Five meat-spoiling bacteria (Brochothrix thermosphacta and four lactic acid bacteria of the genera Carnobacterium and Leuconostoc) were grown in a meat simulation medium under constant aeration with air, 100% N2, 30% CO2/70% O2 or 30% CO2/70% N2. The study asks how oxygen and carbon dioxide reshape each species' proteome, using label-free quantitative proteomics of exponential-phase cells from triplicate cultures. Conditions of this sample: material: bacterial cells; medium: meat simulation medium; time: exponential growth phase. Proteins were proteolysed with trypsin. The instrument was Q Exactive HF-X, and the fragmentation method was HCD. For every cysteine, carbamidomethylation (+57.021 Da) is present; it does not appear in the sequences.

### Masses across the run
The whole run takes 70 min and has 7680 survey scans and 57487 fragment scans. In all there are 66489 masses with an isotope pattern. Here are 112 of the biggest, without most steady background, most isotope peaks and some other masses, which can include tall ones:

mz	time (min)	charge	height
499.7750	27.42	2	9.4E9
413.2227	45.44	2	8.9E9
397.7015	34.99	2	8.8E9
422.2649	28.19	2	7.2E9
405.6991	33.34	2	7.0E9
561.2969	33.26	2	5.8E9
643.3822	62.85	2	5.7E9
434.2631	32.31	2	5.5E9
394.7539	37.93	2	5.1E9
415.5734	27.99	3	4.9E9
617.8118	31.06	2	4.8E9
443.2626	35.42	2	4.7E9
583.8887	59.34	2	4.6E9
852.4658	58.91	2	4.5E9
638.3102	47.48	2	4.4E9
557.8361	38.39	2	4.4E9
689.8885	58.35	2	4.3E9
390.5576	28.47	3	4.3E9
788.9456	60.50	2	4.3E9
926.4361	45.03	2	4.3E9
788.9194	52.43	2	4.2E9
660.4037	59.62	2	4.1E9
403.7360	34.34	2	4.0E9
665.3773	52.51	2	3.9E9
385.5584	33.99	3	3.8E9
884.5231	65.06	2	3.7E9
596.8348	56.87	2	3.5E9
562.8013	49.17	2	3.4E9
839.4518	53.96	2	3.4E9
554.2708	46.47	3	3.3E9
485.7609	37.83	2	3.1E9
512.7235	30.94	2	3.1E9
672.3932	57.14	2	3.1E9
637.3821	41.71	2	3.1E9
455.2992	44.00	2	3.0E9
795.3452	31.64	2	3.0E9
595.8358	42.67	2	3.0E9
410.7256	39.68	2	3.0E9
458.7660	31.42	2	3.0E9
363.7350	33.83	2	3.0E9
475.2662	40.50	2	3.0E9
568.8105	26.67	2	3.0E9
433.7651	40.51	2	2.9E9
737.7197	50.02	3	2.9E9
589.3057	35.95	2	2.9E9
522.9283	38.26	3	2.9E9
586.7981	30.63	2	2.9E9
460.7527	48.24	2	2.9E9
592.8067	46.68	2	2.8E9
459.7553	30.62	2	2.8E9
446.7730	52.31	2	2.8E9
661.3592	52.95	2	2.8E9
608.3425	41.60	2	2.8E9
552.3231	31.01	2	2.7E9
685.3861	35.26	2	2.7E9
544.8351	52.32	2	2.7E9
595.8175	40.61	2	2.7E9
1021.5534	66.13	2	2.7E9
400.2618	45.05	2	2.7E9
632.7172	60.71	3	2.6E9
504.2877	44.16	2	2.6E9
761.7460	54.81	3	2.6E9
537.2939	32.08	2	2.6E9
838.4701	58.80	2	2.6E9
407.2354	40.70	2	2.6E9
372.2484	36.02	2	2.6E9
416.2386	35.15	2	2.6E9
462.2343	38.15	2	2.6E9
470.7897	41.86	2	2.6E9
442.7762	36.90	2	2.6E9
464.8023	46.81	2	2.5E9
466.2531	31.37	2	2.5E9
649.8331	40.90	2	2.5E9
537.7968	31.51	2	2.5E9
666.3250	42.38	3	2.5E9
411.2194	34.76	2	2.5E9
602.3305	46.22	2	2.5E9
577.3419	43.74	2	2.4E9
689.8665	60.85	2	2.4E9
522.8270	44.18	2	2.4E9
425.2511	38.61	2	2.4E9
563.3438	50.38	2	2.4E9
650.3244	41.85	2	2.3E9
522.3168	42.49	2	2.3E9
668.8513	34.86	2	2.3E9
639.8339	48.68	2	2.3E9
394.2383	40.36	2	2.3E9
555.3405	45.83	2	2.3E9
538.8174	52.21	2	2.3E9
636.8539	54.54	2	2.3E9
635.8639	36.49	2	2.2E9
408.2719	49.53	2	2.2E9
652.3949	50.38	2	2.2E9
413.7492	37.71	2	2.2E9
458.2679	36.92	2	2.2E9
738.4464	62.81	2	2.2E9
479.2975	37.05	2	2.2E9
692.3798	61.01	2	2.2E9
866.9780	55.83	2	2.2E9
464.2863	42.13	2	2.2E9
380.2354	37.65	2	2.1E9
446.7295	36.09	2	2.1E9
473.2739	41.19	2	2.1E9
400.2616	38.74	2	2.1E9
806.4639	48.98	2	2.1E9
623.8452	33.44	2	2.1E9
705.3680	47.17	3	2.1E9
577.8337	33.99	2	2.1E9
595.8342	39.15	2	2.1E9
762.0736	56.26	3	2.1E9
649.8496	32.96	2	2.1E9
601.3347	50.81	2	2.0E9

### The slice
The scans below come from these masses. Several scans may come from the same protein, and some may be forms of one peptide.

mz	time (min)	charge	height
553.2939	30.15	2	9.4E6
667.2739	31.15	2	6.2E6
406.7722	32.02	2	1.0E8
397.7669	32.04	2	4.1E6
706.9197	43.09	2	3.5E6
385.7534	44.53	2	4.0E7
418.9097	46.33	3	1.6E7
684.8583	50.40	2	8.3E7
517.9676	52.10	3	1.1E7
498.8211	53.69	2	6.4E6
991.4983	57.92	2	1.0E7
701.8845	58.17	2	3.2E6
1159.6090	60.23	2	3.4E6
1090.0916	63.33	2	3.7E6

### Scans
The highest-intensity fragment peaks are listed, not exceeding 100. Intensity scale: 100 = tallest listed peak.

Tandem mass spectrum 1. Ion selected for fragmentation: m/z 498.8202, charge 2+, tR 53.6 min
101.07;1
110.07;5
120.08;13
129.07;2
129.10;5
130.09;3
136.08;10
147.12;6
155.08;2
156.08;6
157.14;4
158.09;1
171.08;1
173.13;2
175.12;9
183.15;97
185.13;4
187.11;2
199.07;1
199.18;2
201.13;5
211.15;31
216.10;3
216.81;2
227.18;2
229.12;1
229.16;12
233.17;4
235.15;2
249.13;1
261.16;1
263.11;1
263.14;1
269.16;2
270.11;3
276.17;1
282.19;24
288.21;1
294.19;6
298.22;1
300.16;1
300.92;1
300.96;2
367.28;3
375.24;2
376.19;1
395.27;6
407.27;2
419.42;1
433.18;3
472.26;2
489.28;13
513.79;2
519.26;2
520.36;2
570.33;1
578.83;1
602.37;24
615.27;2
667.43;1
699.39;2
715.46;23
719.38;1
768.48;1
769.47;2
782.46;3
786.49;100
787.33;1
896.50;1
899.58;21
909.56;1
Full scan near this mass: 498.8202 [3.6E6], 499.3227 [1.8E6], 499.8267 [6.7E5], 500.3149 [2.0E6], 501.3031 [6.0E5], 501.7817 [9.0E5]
Candidates: {"PIALLNSLR": "secure"}
Source protein: Phosphoribosylformylglycinamidine synthase subunit PurL (purL, A0A1D2LE28)
Assignments:
y1: 175.12
y2: 288.21
y3: 375.24
y4: 489.28
y5: 602.37
y6: 715.46
y7: 786.49
y8: 899.58
b2: 211.15
b3: 282.19
b4: 395.27
y1-NH3: 158.09
y4-NH3: 472.26
y7-H2O: 768.48
y7-NH3: 769.47
a2: 183.15
a4: 367.28
internal IA-CO: 157.14
internal SL-CO: 173.13
internal IA: 185.13
internal LL-CO: 199.18
internal SL: 201.13
internal LL: 227.18
internal IAL: 298.22

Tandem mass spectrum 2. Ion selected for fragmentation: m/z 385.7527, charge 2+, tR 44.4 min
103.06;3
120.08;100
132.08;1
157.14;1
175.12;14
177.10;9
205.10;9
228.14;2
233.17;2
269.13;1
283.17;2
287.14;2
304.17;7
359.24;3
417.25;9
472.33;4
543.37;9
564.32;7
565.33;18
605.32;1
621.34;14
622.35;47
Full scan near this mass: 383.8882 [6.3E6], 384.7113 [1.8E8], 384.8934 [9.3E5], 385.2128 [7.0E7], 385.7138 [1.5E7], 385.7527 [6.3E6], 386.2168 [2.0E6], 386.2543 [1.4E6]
Candidates: {"GGIALAIR": "probable"}
Source protein: Signal recognition particle receptor FtsY (ftsY, A0A1D2KXM9)
Assignments:
y1: 175.12
y3: 359.24
y4: 472.33
y5: 543.37
b3: 228.14

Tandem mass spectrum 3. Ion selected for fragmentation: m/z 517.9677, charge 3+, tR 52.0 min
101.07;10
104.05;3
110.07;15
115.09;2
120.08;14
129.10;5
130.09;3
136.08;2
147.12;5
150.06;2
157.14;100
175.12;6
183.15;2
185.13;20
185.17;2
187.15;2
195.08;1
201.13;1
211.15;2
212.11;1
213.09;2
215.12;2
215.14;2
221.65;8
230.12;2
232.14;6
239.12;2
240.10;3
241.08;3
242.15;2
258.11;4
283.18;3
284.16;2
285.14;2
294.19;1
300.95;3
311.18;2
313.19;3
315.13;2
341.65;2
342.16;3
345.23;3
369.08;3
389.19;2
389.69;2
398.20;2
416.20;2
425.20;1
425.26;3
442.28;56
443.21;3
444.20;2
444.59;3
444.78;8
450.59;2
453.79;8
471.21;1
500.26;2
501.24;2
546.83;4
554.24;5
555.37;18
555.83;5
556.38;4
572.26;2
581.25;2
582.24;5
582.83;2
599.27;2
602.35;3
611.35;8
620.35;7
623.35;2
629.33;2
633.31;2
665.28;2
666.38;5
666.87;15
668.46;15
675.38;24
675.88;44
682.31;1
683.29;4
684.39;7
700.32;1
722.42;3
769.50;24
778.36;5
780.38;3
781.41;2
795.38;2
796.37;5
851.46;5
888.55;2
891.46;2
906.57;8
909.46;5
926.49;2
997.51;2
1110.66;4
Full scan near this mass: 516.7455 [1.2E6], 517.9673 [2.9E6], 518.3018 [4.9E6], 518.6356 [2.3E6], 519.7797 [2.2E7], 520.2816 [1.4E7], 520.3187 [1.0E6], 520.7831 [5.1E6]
Candidates: {"AIQEGFHTLLPIGR": "secure"}
Source protein: DNA mismatch repair protein MutL (mutL, A0A2X0S420)
Assignments:
y1: 175.12
y2: 232.14
y3: 345.23
y4: 442.28
y4^2+: 221.65
y5: 555.37
y6: 668.46
y7: 769.50
y8: 906.57
y8^2+: 453.79
y10: 1110.66
y10^2+: 555.83
y11^2+: 620.35
b2: 185.13
b3: 313.19
y2-NH3: 215.12
y4-NH3: 425.26
y8-H2O: 888.55
y8-H2O^2+: 444.78
y10-H2O^2+: 546.83
y11-H2O^2+: 611.35
y12-H2O^2+: 675.38
y12-NH3^2+: 675.88
a2: 157.14
internal LP-CO: 183.15
internal TL-CO: 187.15
internal LP: 211.15
internal TL: 215.14
internal QE-CO: 230.12
internal HT: 239.12
internal QE-H2O: 240.10
internal IQ: 242.15
internal QE: 258.11
internal FH: 285.14
internal QEG: 315.13
internal GFH: 342.16
internal GFHT: 443.21
immonium Q: 101.07
immonium H: 110.07
immonium F: 120.08

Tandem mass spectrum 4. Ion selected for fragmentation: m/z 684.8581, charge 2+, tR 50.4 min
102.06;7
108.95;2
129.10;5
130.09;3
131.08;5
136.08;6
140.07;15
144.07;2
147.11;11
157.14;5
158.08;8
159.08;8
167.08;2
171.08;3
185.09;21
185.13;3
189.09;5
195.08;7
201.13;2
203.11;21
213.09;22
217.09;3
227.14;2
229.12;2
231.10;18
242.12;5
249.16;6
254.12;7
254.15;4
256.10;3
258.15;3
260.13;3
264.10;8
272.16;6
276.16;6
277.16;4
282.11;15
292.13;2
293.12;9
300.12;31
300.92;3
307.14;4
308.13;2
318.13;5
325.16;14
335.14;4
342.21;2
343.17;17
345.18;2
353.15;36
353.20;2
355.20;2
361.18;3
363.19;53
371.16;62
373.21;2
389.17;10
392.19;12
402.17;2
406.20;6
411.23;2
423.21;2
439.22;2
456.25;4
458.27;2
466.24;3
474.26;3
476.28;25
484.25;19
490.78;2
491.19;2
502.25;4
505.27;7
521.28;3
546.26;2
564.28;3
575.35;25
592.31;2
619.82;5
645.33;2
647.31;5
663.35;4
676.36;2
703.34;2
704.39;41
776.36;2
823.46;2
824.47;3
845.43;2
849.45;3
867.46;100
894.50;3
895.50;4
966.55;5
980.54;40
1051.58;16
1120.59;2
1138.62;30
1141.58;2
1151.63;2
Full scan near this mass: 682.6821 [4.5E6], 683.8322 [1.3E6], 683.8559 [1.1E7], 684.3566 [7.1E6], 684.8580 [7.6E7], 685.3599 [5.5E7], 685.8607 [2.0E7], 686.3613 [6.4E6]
Candidates: {"ETSALYEVISEK": "secure"}
Source protein: Signal recognition particle receptor FtsY (ftsY, A0A1D2KXM9)
Assignments:
y1: 147.11
y2: 276.16
y3: 363.19
y4: 476.28
y5: 575.35
y6: 704.39
y7: 867.46
y8: 980.54
y8^2+: 490.78
y9: 1051.58
y10: 1138.62
b2: 231.10
b3: 318.13
b4: 389.17
b5: 502.25
y1-H2O: 129.10
y1-NH3: 130.09
y2-H2O: 258.15
y3-H2O: 345.18
y4-H2O: 458.27
y7-H2O: 849.45
b2-H2O: 213.09
b3-H2O: 300.12
b4-H2O: 371.16
b5-H2O: 484.25
b6-H2O: 647.31
b7-H2O: 776.36
a1: 102.06
a2: 203.11
a4: 361.18
a5: 474.26
internal SA-CO: 131.08
internal AL-CO: 157.14
internal SA: 159.08
internal TS-H2O: 171.08
internal AL: 185.13
internal TS: 189.09
internal IS: 201.13
internal SE: 217.09
internal EV: 229.12
internal TSA-H2O: 242.12
internal LY-CO: 249.16
internal SAL-H2O: 254.15
internal TSA: 260.13
internal SAL: 272.16
internal LY: 277.16
internal YE: 293.12
internal EVI: 342.21
internal TSAL: 373.21
internal YEV: 392.19
internal LYE: 406.20
internal LYEV: 505.27
immonium Y: 136.08

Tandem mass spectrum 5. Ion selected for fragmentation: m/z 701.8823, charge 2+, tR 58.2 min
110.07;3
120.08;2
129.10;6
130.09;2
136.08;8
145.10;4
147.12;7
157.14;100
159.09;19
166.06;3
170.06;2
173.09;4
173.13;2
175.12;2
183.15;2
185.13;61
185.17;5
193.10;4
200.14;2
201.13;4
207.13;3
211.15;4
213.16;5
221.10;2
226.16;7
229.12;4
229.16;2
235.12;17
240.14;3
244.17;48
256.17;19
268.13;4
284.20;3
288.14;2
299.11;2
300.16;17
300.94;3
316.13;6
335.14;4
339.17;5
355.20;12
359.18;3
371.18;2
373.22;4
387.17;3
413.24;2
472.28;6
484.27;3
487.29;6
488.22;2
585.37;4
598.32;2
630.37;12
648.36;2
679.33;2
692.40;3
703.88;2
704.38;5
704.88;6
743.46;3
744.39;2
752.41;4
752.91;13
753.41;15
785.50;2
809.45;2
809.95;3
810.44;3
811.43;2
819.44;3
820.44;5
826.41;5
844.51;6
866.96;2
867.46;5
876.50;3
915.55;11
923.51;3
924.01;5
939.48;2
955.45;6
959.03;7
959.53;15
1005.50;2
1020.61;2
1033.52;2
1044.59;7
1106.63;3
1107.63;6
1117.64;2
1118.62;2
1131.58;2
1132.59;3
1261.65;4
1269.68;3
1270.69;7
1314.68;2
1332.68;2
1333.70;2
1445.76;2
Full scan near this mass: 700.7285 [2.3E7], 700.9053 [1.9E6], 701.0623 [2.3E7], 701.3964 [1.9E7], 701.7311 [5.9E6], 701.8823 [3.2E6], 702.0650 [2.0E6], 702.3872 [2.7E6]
Candidates: {"TAWEATLPCLLK": "probable"}
Source protein: Phosphoribosylformylglycinamidine synthase subunit PurL (purL, A0A1D2LE28)
Assignments:
y1: 147.12
y5: 630.37
y6: 743.46
y7: 844.51
y8: 915.55
y9: 1044.59
b2: 173.09
b3: 359.18
b4: 488.22
y1-H2O: 129.10
y1-NH3: 130.09
a2: 145.10
immonium W: 159.09

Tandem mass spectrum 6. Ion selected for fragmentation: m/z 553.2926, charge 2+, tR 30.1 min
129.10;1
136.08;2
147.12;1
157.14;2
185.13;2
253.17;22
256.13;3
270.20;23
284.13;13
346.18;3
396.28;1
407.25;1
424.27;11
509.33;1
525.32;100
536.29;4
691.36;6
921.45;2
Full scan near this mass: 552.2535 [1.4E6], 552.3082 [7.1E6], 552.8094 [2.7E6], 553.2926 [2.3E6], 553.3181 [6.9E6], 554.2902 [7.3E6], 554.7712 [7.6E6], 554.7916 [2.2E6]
Candidates: {"LATEPQQYR": "probable"}
Source protein: Phosphoribosylformylglycinamidine synthase subunit PurL (purL, A0A1D2LE28)
Assignments:
y5: 691.36
y5^2+: 346.18
y7: 921.45
b2: 185.13
a2: 157.14
immonium Y: 136.08

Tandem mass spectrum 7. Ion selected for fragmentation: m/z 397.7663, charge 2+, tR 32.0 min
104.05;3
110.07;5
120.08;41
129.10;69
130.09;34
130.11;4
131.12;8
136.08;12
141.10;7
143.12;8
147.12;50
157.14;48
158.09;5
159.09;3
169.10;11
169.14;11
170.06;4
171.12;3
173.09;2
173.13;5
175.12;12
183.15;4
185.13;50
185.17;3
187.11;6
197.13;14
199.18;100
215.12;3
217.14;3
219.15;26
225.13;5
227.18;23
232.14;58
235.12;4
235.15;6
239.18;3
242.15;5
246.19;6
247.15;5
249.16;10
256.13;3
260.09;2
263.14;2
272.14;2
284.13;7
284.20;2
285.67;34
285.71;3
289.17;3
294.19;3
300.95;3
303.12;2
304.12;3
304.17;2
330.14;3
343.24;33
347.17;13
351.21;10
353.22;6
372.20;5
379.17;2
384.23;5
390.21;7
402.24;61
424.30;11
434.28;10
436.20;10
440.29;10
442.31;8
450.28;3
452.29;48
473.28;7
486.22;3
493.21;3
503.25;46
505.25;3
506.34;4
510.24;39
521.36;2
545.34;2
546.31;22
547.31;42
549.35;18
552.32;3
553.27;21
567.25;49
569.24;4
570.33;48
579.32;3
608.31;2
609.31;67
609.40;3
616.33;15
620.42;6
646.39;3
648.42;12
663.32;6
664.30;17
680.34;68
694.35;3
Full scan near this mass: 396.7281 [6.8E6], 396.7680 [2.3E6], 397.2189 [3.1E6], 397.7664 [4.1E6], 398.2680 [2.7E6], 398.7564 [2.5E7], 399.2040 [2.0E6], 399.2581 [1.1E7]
Candidates: {"(-18.01)-ELKVPVK": "uncertain"}
Source protein: Signal recognition particle receptor FtsY (ftsY, A0A1D2KXM9), if the peptide is right
Assignments:
y1: 147.12
y2: 246.19
y3: 343.24
y4: 442.31
y5^2+: 285.71
b2: 225.13
b3: 353.22
b4: 452.29
b5: 549.35
b6: 648.42
y1-H2O: 129.10
y1-NH3: 130.09
y4-H2O: 424.30
b4-H2O: 434.28
a2: 197.13
a5: 521.36
a6: 620.42
y1-H2O isotope: 130.11

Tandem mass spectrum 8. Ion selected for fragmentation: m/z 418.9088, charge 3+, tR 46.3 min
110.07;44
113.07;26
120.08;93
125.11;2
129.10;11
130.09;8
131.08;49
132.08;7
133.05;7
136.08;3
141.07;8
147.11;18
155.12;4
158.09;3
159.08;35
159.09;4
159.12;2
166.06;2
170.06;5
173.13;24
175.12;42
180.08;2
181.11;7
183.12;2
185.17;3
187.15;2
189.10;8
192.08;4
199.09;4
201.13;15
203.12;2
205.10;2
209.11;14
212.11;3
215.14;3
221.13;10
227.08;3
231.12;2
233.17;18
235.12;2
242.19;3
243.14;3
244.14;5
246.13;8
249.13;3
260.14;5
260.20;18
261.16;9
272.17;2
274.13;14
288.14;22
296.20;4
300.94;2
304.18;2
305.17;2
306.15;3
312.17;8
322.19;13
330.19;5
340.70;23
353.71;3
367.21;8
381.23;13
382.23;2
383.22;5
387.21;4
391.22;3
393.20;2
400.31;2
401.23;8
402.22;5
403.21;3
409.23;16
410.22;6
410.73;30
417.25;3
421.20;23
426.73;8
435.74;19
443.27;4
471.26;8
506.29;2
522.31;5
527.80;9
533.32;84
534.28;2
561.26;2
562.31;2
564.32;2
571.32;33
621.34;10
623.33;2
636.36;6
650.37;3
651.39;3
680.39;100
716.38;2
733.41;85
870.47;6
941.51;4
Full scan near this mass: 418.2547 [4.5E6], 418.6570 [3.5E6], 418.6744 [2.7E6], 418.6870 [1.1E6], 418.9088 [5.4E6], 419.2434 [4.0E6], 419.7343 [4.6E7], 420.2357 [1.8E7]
Candidates: {"LSLAHPNISFR": "secure"}
Source protein: DNA mismatch repair protein MutL (mutL, A0A2X0S420)
Assignments:
y1: 175.12
y2: 322.19
y3: 409.23
y5: 636.36
y7: 870.47
y7^2+: 435.74
y8: 941.51
y8^2+: 471.26
y9^2+: 527.80
y10^2+: 571.32
b2: 201.13
b5: 522.31
b7: 733.41
b7^2+: 367.21
y1-NH3: 158.09
y2-NH3: 305.17
y7-H2O^2+: 426.73
y10-H2O^2+: 562.31
b2-H2O: 183.12
b3-H2O: 296.20
b7-NH3: 716.38
a2: 173.13
internal SLA: 272.17
immonium H: 110.07
immonium F: 120.08

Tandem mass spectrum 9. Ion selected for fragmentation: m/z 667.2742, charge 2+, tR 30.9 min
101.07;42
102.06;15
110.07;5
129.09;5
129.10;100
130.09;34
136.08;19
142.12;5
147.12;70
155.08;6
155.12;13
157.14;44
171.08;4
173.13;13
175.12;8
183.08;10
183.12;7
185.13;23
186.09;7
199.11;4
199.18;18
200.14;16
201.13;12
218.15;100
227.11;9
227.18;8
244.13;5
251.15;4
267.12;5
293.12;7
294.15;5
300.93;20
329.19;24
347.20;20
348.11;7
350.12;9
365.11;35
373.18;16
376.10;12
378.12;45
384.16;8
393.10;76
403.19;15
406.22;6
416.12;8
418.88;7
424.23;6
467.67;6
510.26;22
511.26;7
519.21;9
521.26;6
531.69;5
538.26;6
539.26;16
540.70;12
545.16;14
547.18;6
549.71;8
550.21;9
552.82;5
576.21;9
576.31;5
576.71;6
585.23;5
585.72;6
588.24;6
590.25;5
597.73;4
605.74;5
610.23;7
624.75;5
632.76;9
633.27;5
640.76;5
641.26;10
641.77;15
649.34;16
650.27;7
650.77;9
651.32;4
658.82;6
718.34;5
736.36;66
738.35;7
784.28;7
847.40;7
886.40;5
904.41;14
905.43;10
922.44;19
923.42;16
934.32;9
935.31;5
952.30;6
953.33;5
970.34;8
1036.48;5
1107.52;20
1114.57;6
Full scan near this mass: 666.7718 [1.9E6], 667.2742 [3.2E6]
Candidates: unknown

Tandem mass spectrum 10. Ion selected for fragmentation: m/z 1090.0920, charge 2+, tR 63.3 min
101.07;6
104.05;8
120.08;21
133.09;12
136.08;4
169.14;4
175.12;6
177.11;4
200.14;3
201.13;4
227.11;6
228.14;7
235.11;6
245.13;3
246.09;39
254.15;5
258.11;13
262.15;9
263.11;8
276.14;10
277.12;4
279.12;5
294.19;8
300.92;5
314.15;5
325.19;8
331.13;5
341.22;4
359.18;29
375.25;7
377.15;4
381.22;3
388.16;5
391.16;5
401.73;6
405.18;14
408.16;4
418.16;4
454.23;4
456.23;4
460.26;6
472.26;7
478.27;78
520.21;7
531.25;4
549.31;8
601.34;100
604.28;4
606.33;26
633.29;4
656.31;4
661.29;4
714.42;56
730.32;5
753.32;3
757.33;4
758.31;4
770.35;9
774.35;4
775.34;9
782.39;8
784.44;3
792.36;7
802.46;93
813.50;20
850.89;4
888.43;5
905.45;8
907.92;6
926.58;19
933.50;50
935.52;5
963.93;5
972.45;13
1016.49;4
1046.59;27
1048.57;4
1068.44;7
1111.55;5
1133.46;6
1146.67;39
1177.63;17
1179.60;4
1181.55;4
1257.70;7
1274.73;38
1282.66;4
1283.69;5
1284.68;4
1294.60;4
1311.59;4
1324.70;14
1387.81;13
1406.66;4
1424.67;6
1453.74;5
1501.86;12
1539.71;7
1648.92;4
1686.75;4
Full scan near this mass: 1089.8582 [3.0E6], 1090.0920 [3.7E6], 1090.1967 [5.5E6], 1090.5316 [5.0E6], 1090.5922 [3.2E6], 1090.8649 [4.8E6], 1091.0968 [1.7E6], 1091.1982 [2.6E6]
Candidates: {"LSTNDFNIQGYLVLPEISR": "secure"}
Source protein: DNA mismatch repair protein MutL (mutL, A0A2X0S420)
Assignments:
y1: 175.12
y2: 262.15
y5: 601.34
y6: 714.42
y7: 813.50
y8: 926.58
y10: 1146.67
y11: 1274.73
y12: 1387.81
y13: 1501.86
y14: 1648.92
b2: 201.13
b5: 531.25
b7: 792.36
b8: 905.45
y11-NH3: 1257.70
b6-NH3: 661.29
b7-H2O: 774.35
b7-NH3: 775.34
b8-NH3: 888.43
b9-NH3: 1016.49
internal TND: 331.13
internal NDF: 377.15
internal STND: 418.16
immonium Q: 101.07
immonium F: 120.08
immonium Y: 136.08

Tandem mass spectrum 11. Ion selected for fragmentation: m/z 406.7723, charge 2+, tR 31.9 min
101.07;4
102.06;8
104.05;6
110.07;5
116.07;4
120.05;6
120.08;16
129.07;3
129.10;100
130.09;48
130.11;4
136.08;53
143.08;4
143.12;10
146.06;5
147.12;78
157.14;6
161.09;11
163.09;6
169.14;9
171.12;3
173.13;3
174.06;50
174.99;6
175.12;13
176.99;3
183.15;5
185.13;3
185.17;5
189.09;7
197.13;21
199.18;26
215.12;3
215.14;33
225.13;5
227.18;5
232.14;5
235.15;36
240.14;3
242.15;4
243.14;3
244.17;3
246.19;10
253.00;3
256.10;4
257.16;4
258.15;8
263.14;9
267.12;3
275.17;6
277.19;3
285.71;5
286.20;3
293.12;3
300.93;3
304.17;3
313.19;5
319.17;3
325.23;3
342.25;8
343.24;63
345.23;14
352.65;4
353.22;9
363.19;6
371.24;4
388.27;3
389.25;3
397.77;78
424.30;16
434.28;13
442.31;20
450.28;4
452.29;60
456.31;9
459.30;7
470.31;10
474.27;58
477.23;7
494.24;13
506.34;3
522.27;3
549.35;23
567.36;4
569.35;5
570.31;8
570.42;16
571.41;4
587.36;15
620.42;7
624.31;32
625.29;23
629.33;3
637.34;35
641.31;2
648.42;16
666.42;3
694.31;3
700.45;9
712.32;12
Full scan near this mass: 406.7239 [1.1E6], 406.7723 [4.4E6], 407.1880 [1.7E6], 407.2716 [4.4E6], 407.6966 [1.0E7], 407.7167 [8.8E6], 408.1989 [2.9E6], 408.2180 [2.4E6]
Candidates: {"ELKVPVK": "secure"}
Source protein: Signal recognition particle receptor FtsY (ftsY, A0A1D2KXM9)
Assignments:
y1: 147.12
y2: 246.19
y3: 343.24
y4: 442.31
y5^2+: 285.71
y6^2+: 342.25
b2: 243.14
b4: 470.31
b5: 567.36
b6: 666.42
y1-H2O: 129.10
y1-NH3: 130.09
y3-H2O: 325.23
y4-H2O: 424.30
y5-NH3^2+: 277.19
b2-H2O: 225.13
b3-H2O: 353.22
b4-H2O: 452.29
b5-H2O: 549.35
b5-H2O^2+: 275.17
b6-H2O: 648.42
a1: 102.06
a2: 215.14
precursor-H2O^2+: 397.77

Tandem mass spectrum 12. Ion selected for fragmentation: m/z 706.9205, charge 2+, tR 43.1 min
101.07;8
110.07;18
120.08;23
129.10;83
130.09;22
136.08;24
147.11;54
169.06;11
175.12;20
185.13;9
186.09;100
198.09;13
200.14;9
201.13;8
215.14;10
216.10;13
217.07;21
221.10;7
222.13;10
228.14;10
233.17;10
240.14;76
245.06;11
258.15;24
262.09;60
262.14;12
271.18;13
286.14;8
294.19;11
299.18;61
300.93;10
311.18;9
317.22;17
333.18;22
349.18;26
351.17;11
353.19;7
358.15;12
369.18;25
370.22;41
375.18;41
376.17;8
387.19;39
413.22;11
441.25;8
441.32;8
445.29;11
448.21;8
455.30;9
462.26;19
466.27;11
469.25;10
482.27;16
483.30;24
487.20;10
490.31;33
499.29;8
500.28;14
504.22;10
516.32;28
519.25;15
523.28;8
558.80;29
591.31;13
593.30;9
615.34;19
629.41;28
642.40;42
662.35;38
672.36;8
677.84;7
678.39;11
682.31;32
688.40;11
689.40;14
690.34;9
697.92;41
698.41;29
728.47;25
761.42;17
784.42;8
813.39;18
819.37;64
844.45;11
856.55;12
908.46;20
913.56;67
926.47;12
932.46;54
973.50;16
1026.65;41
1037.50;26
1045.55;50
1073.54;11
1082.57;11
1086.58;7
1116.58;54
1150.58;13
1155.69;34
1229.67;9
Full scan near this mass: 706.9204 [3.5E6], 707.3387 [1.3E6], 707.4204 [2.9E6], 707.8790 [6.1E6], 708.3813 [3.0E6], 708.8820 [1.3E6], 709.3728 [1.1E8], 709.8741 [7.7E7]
Candidates: {"EKELGQVIAQGIK": "secure"}
Source protein: DNA mismatch repair protein MutL (mutL, A0A2X0S420)
Assignments:
y1: 147.11
y3: 317.22
y5: 516.32
y6: 629.41
y7: 728.47
y9: 913.56
y10: 1026.65
y11: 1155.69
y12^2+: 642.40
b2: 258.15
b3: 387.19
b4: 500.28
y1-H2O: 129.10
y1-NH3: 130.09
b2-H2O: 240.14
b3-H2O: 369.18
b4-H2O: 482.27
precursor-H2O^2+: 697.92
precursor-NH3^2+: 698.41
internal LGQ: 299.18
internal IAQG: 370.22
immonium Q: 101.07

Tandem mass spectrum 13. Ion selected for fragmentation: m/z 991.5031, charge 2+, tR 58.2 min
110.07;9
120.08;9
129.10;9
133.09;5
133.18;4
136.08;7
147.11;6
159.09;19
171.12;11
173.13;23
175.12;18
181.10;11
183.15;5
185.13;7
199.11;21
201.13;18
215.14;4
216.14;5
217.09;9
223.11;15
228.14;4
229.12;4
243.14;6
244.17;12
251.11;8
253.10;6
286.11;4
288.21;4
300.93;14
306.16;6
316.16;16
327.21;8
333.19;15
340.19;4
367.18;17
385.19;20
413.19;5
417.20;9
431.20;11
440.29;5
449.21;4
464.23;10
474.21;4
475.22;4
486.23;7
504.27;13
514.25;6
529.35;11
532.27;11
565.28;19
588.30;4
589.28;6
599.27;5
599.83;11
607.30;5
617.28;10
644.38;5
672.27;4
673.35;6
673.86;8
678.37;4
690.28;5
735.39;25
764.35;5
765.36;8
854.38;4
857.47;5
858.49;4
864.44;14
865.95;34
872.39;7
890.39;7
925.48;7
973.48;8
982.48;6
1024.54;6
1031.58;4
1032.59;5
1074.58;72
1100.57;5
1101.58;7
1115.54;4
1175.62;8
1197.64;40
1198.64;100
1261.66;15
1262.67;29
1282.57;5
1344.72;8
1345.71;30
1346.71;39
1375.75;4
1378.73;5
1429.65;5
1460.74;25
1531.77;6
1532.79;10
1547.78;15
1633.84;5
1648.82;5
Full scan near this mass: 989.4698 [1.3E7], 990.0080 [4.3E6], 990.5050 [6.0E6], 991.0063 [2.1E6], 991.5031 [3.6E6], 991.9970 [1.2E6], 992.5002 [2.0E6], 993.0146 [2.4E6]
Candidates: {"SYPTWFPNEN(+0.98)VDQIIR picked at isotope +2": "favoured", "SYPTWFPN(+0.98)ENVDQIIR picked at isotope +2": "outside chance"}
Source protein: DNA mismatch repair protein MutL (mutL, A0A2X0S420)
Assignments (best match):
y1: 175.12
y2: 288.21
y4: 529.35
y5: 644.38
y11^2+: 673.35
y12: 1531.77
b2: 251.11
b4: 449.21
b4-H2O: 431.20
b5-H2O: 617.28
b6-H2O: 764.35
a2: 223.11
immonium F: 120.08
immonium Y: 136.08
immonium W: 159.09
y11^2+ isotope: 673.86
b6-H2O isotope: 765.36

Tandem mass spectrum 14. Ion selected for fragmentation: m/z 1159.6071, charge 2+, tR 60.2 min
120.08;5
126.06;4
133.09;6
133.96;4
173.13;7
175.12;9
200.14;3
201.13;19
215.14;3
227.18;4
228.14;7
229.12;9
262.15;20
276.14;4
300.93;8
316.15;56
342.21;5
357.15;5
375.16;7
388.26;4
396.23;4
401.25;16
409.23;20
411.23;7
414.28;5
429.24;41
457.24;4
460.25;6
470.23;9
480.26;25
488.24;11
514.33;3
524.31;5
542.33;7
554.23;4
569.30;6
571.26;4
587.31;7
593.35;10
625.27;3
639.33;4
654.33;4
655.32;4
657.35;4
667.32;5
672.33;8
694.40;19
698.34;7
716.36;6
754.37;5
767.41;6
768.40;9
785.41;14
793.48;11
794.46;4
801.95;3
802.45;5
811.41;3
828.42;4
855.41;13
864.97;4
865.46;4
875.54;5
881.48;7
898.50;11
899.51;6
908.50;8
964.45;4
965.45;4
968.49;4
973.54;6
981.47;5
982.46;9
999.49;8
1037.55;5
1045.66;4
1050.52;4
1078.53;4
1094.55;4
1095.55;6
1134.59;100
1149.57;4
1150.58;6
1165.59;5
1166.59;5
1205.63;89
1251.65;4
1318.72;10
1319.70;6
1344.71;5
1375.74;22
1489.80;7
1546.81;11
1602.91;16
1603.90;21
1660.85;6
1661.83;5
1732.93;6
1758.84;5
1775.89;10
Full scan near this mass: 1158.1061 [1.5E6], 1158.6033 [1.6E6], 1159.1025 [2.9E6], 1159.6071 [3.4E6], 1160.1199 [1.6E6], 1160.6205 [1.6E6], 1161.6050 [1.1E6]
Candidates: {"SIDIIDNGNGIAPEDVTLAFSR picked at isotope +1": "secure"}
Source protein: DNA mismatch repair protein MutL (mutL, A0A2X0S420)
Assignments:
y1: 175.12
y2: 262.15
y3: 409.23
y4: 480.26
y5: 593.35
y6: 694.40
y8: 908.50
y10: 1134.59
y11: 1205.63
y12: 1318.72
y13: 1375.74
y14: 1489.80
y15: 1546.81
y16: 1660.85
y17: 1775.89
b2: 201.13
b3: 316.15
b4: 429.24
b5: 542.33
b6: 657.35
b8: 828.42
b10: 999.49
y17-NH3: 1758.84
y20-NH3^2+: 1050.52
b4-H2O: 411.23
b5-H2O: 524.31
b7-NH3: 754.37
b10-H2O: 981.47
b10-NH3: 982.46
b11-H2O: 1094.55
b11-NH3: 1095.55
b12-NH3: 1166.59
a2: 173.13
a4: 401.25
a5: 514.33
internal TL: 215.14
internal II: 227.18
internal ID: 229.12
internal IDI: 342.21
internal DIID: 457.24
immonium F: 120.08

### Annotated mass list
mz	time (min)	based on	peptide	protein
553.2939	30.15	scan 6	LATEPQQYR	purL
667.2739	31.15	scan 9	unknown	-
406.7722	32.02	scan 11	ELKVPVK	ftsY
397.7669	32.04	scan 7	(-18.01)-ELKVPVK (only a guess)	ftsY, if the peptide is right
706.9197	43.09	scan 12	EKELGQVIAQGIK	mutL
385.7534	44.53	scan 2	GGIALAIR	ftsY
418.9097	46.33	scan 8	LSLAHPNISFR	mutL
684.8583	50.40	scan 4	ETSALYEVISEK	ftsY
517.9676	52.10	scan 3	AIQEGFHTLLPIGR	mutL
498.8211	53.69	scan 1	PIALLNSLR	purL
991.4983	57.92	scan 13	SYPTWFPNEN(+0.98)VDQIIR picked at isotope +2 (uncertain)	mutL
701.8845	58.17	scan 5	TAWEATLPCLLK	purL
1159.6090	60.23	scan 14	SIDIIDNGNGIAPEDVTLAFSR picked at isotope +1	mutL
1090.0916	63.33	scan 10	LSTNDFNIQGYLVLPEISR	mutL

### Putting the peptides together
- Scans 1, 5 and 6: 3 peptides of Phosphoribosylformylglycinamidine synthase subunit PurL (purL, A0A1D2LE28). These scans cover residues 130-138, 386-394 and 728-739 of its 739 residues.
- Scans 2, 4 and 11: 3 peptides of Signal recognition particle receptor FtsY (ftsY, A0A1D2KXM9). These scans cover residues 87-98, 281-288 and 290-296 of its 330 residues. Scan 7 may belong here too.
- Scans 3, 8, 10, 12, 13 and 14: 6 peptides of DNA mismatch repair protein MutL (mutL, A0A2X0S420). These scans cover residues 55-76, 177-187, 225-243, 266-279, 310-322 and 523-538 of its 619 residues.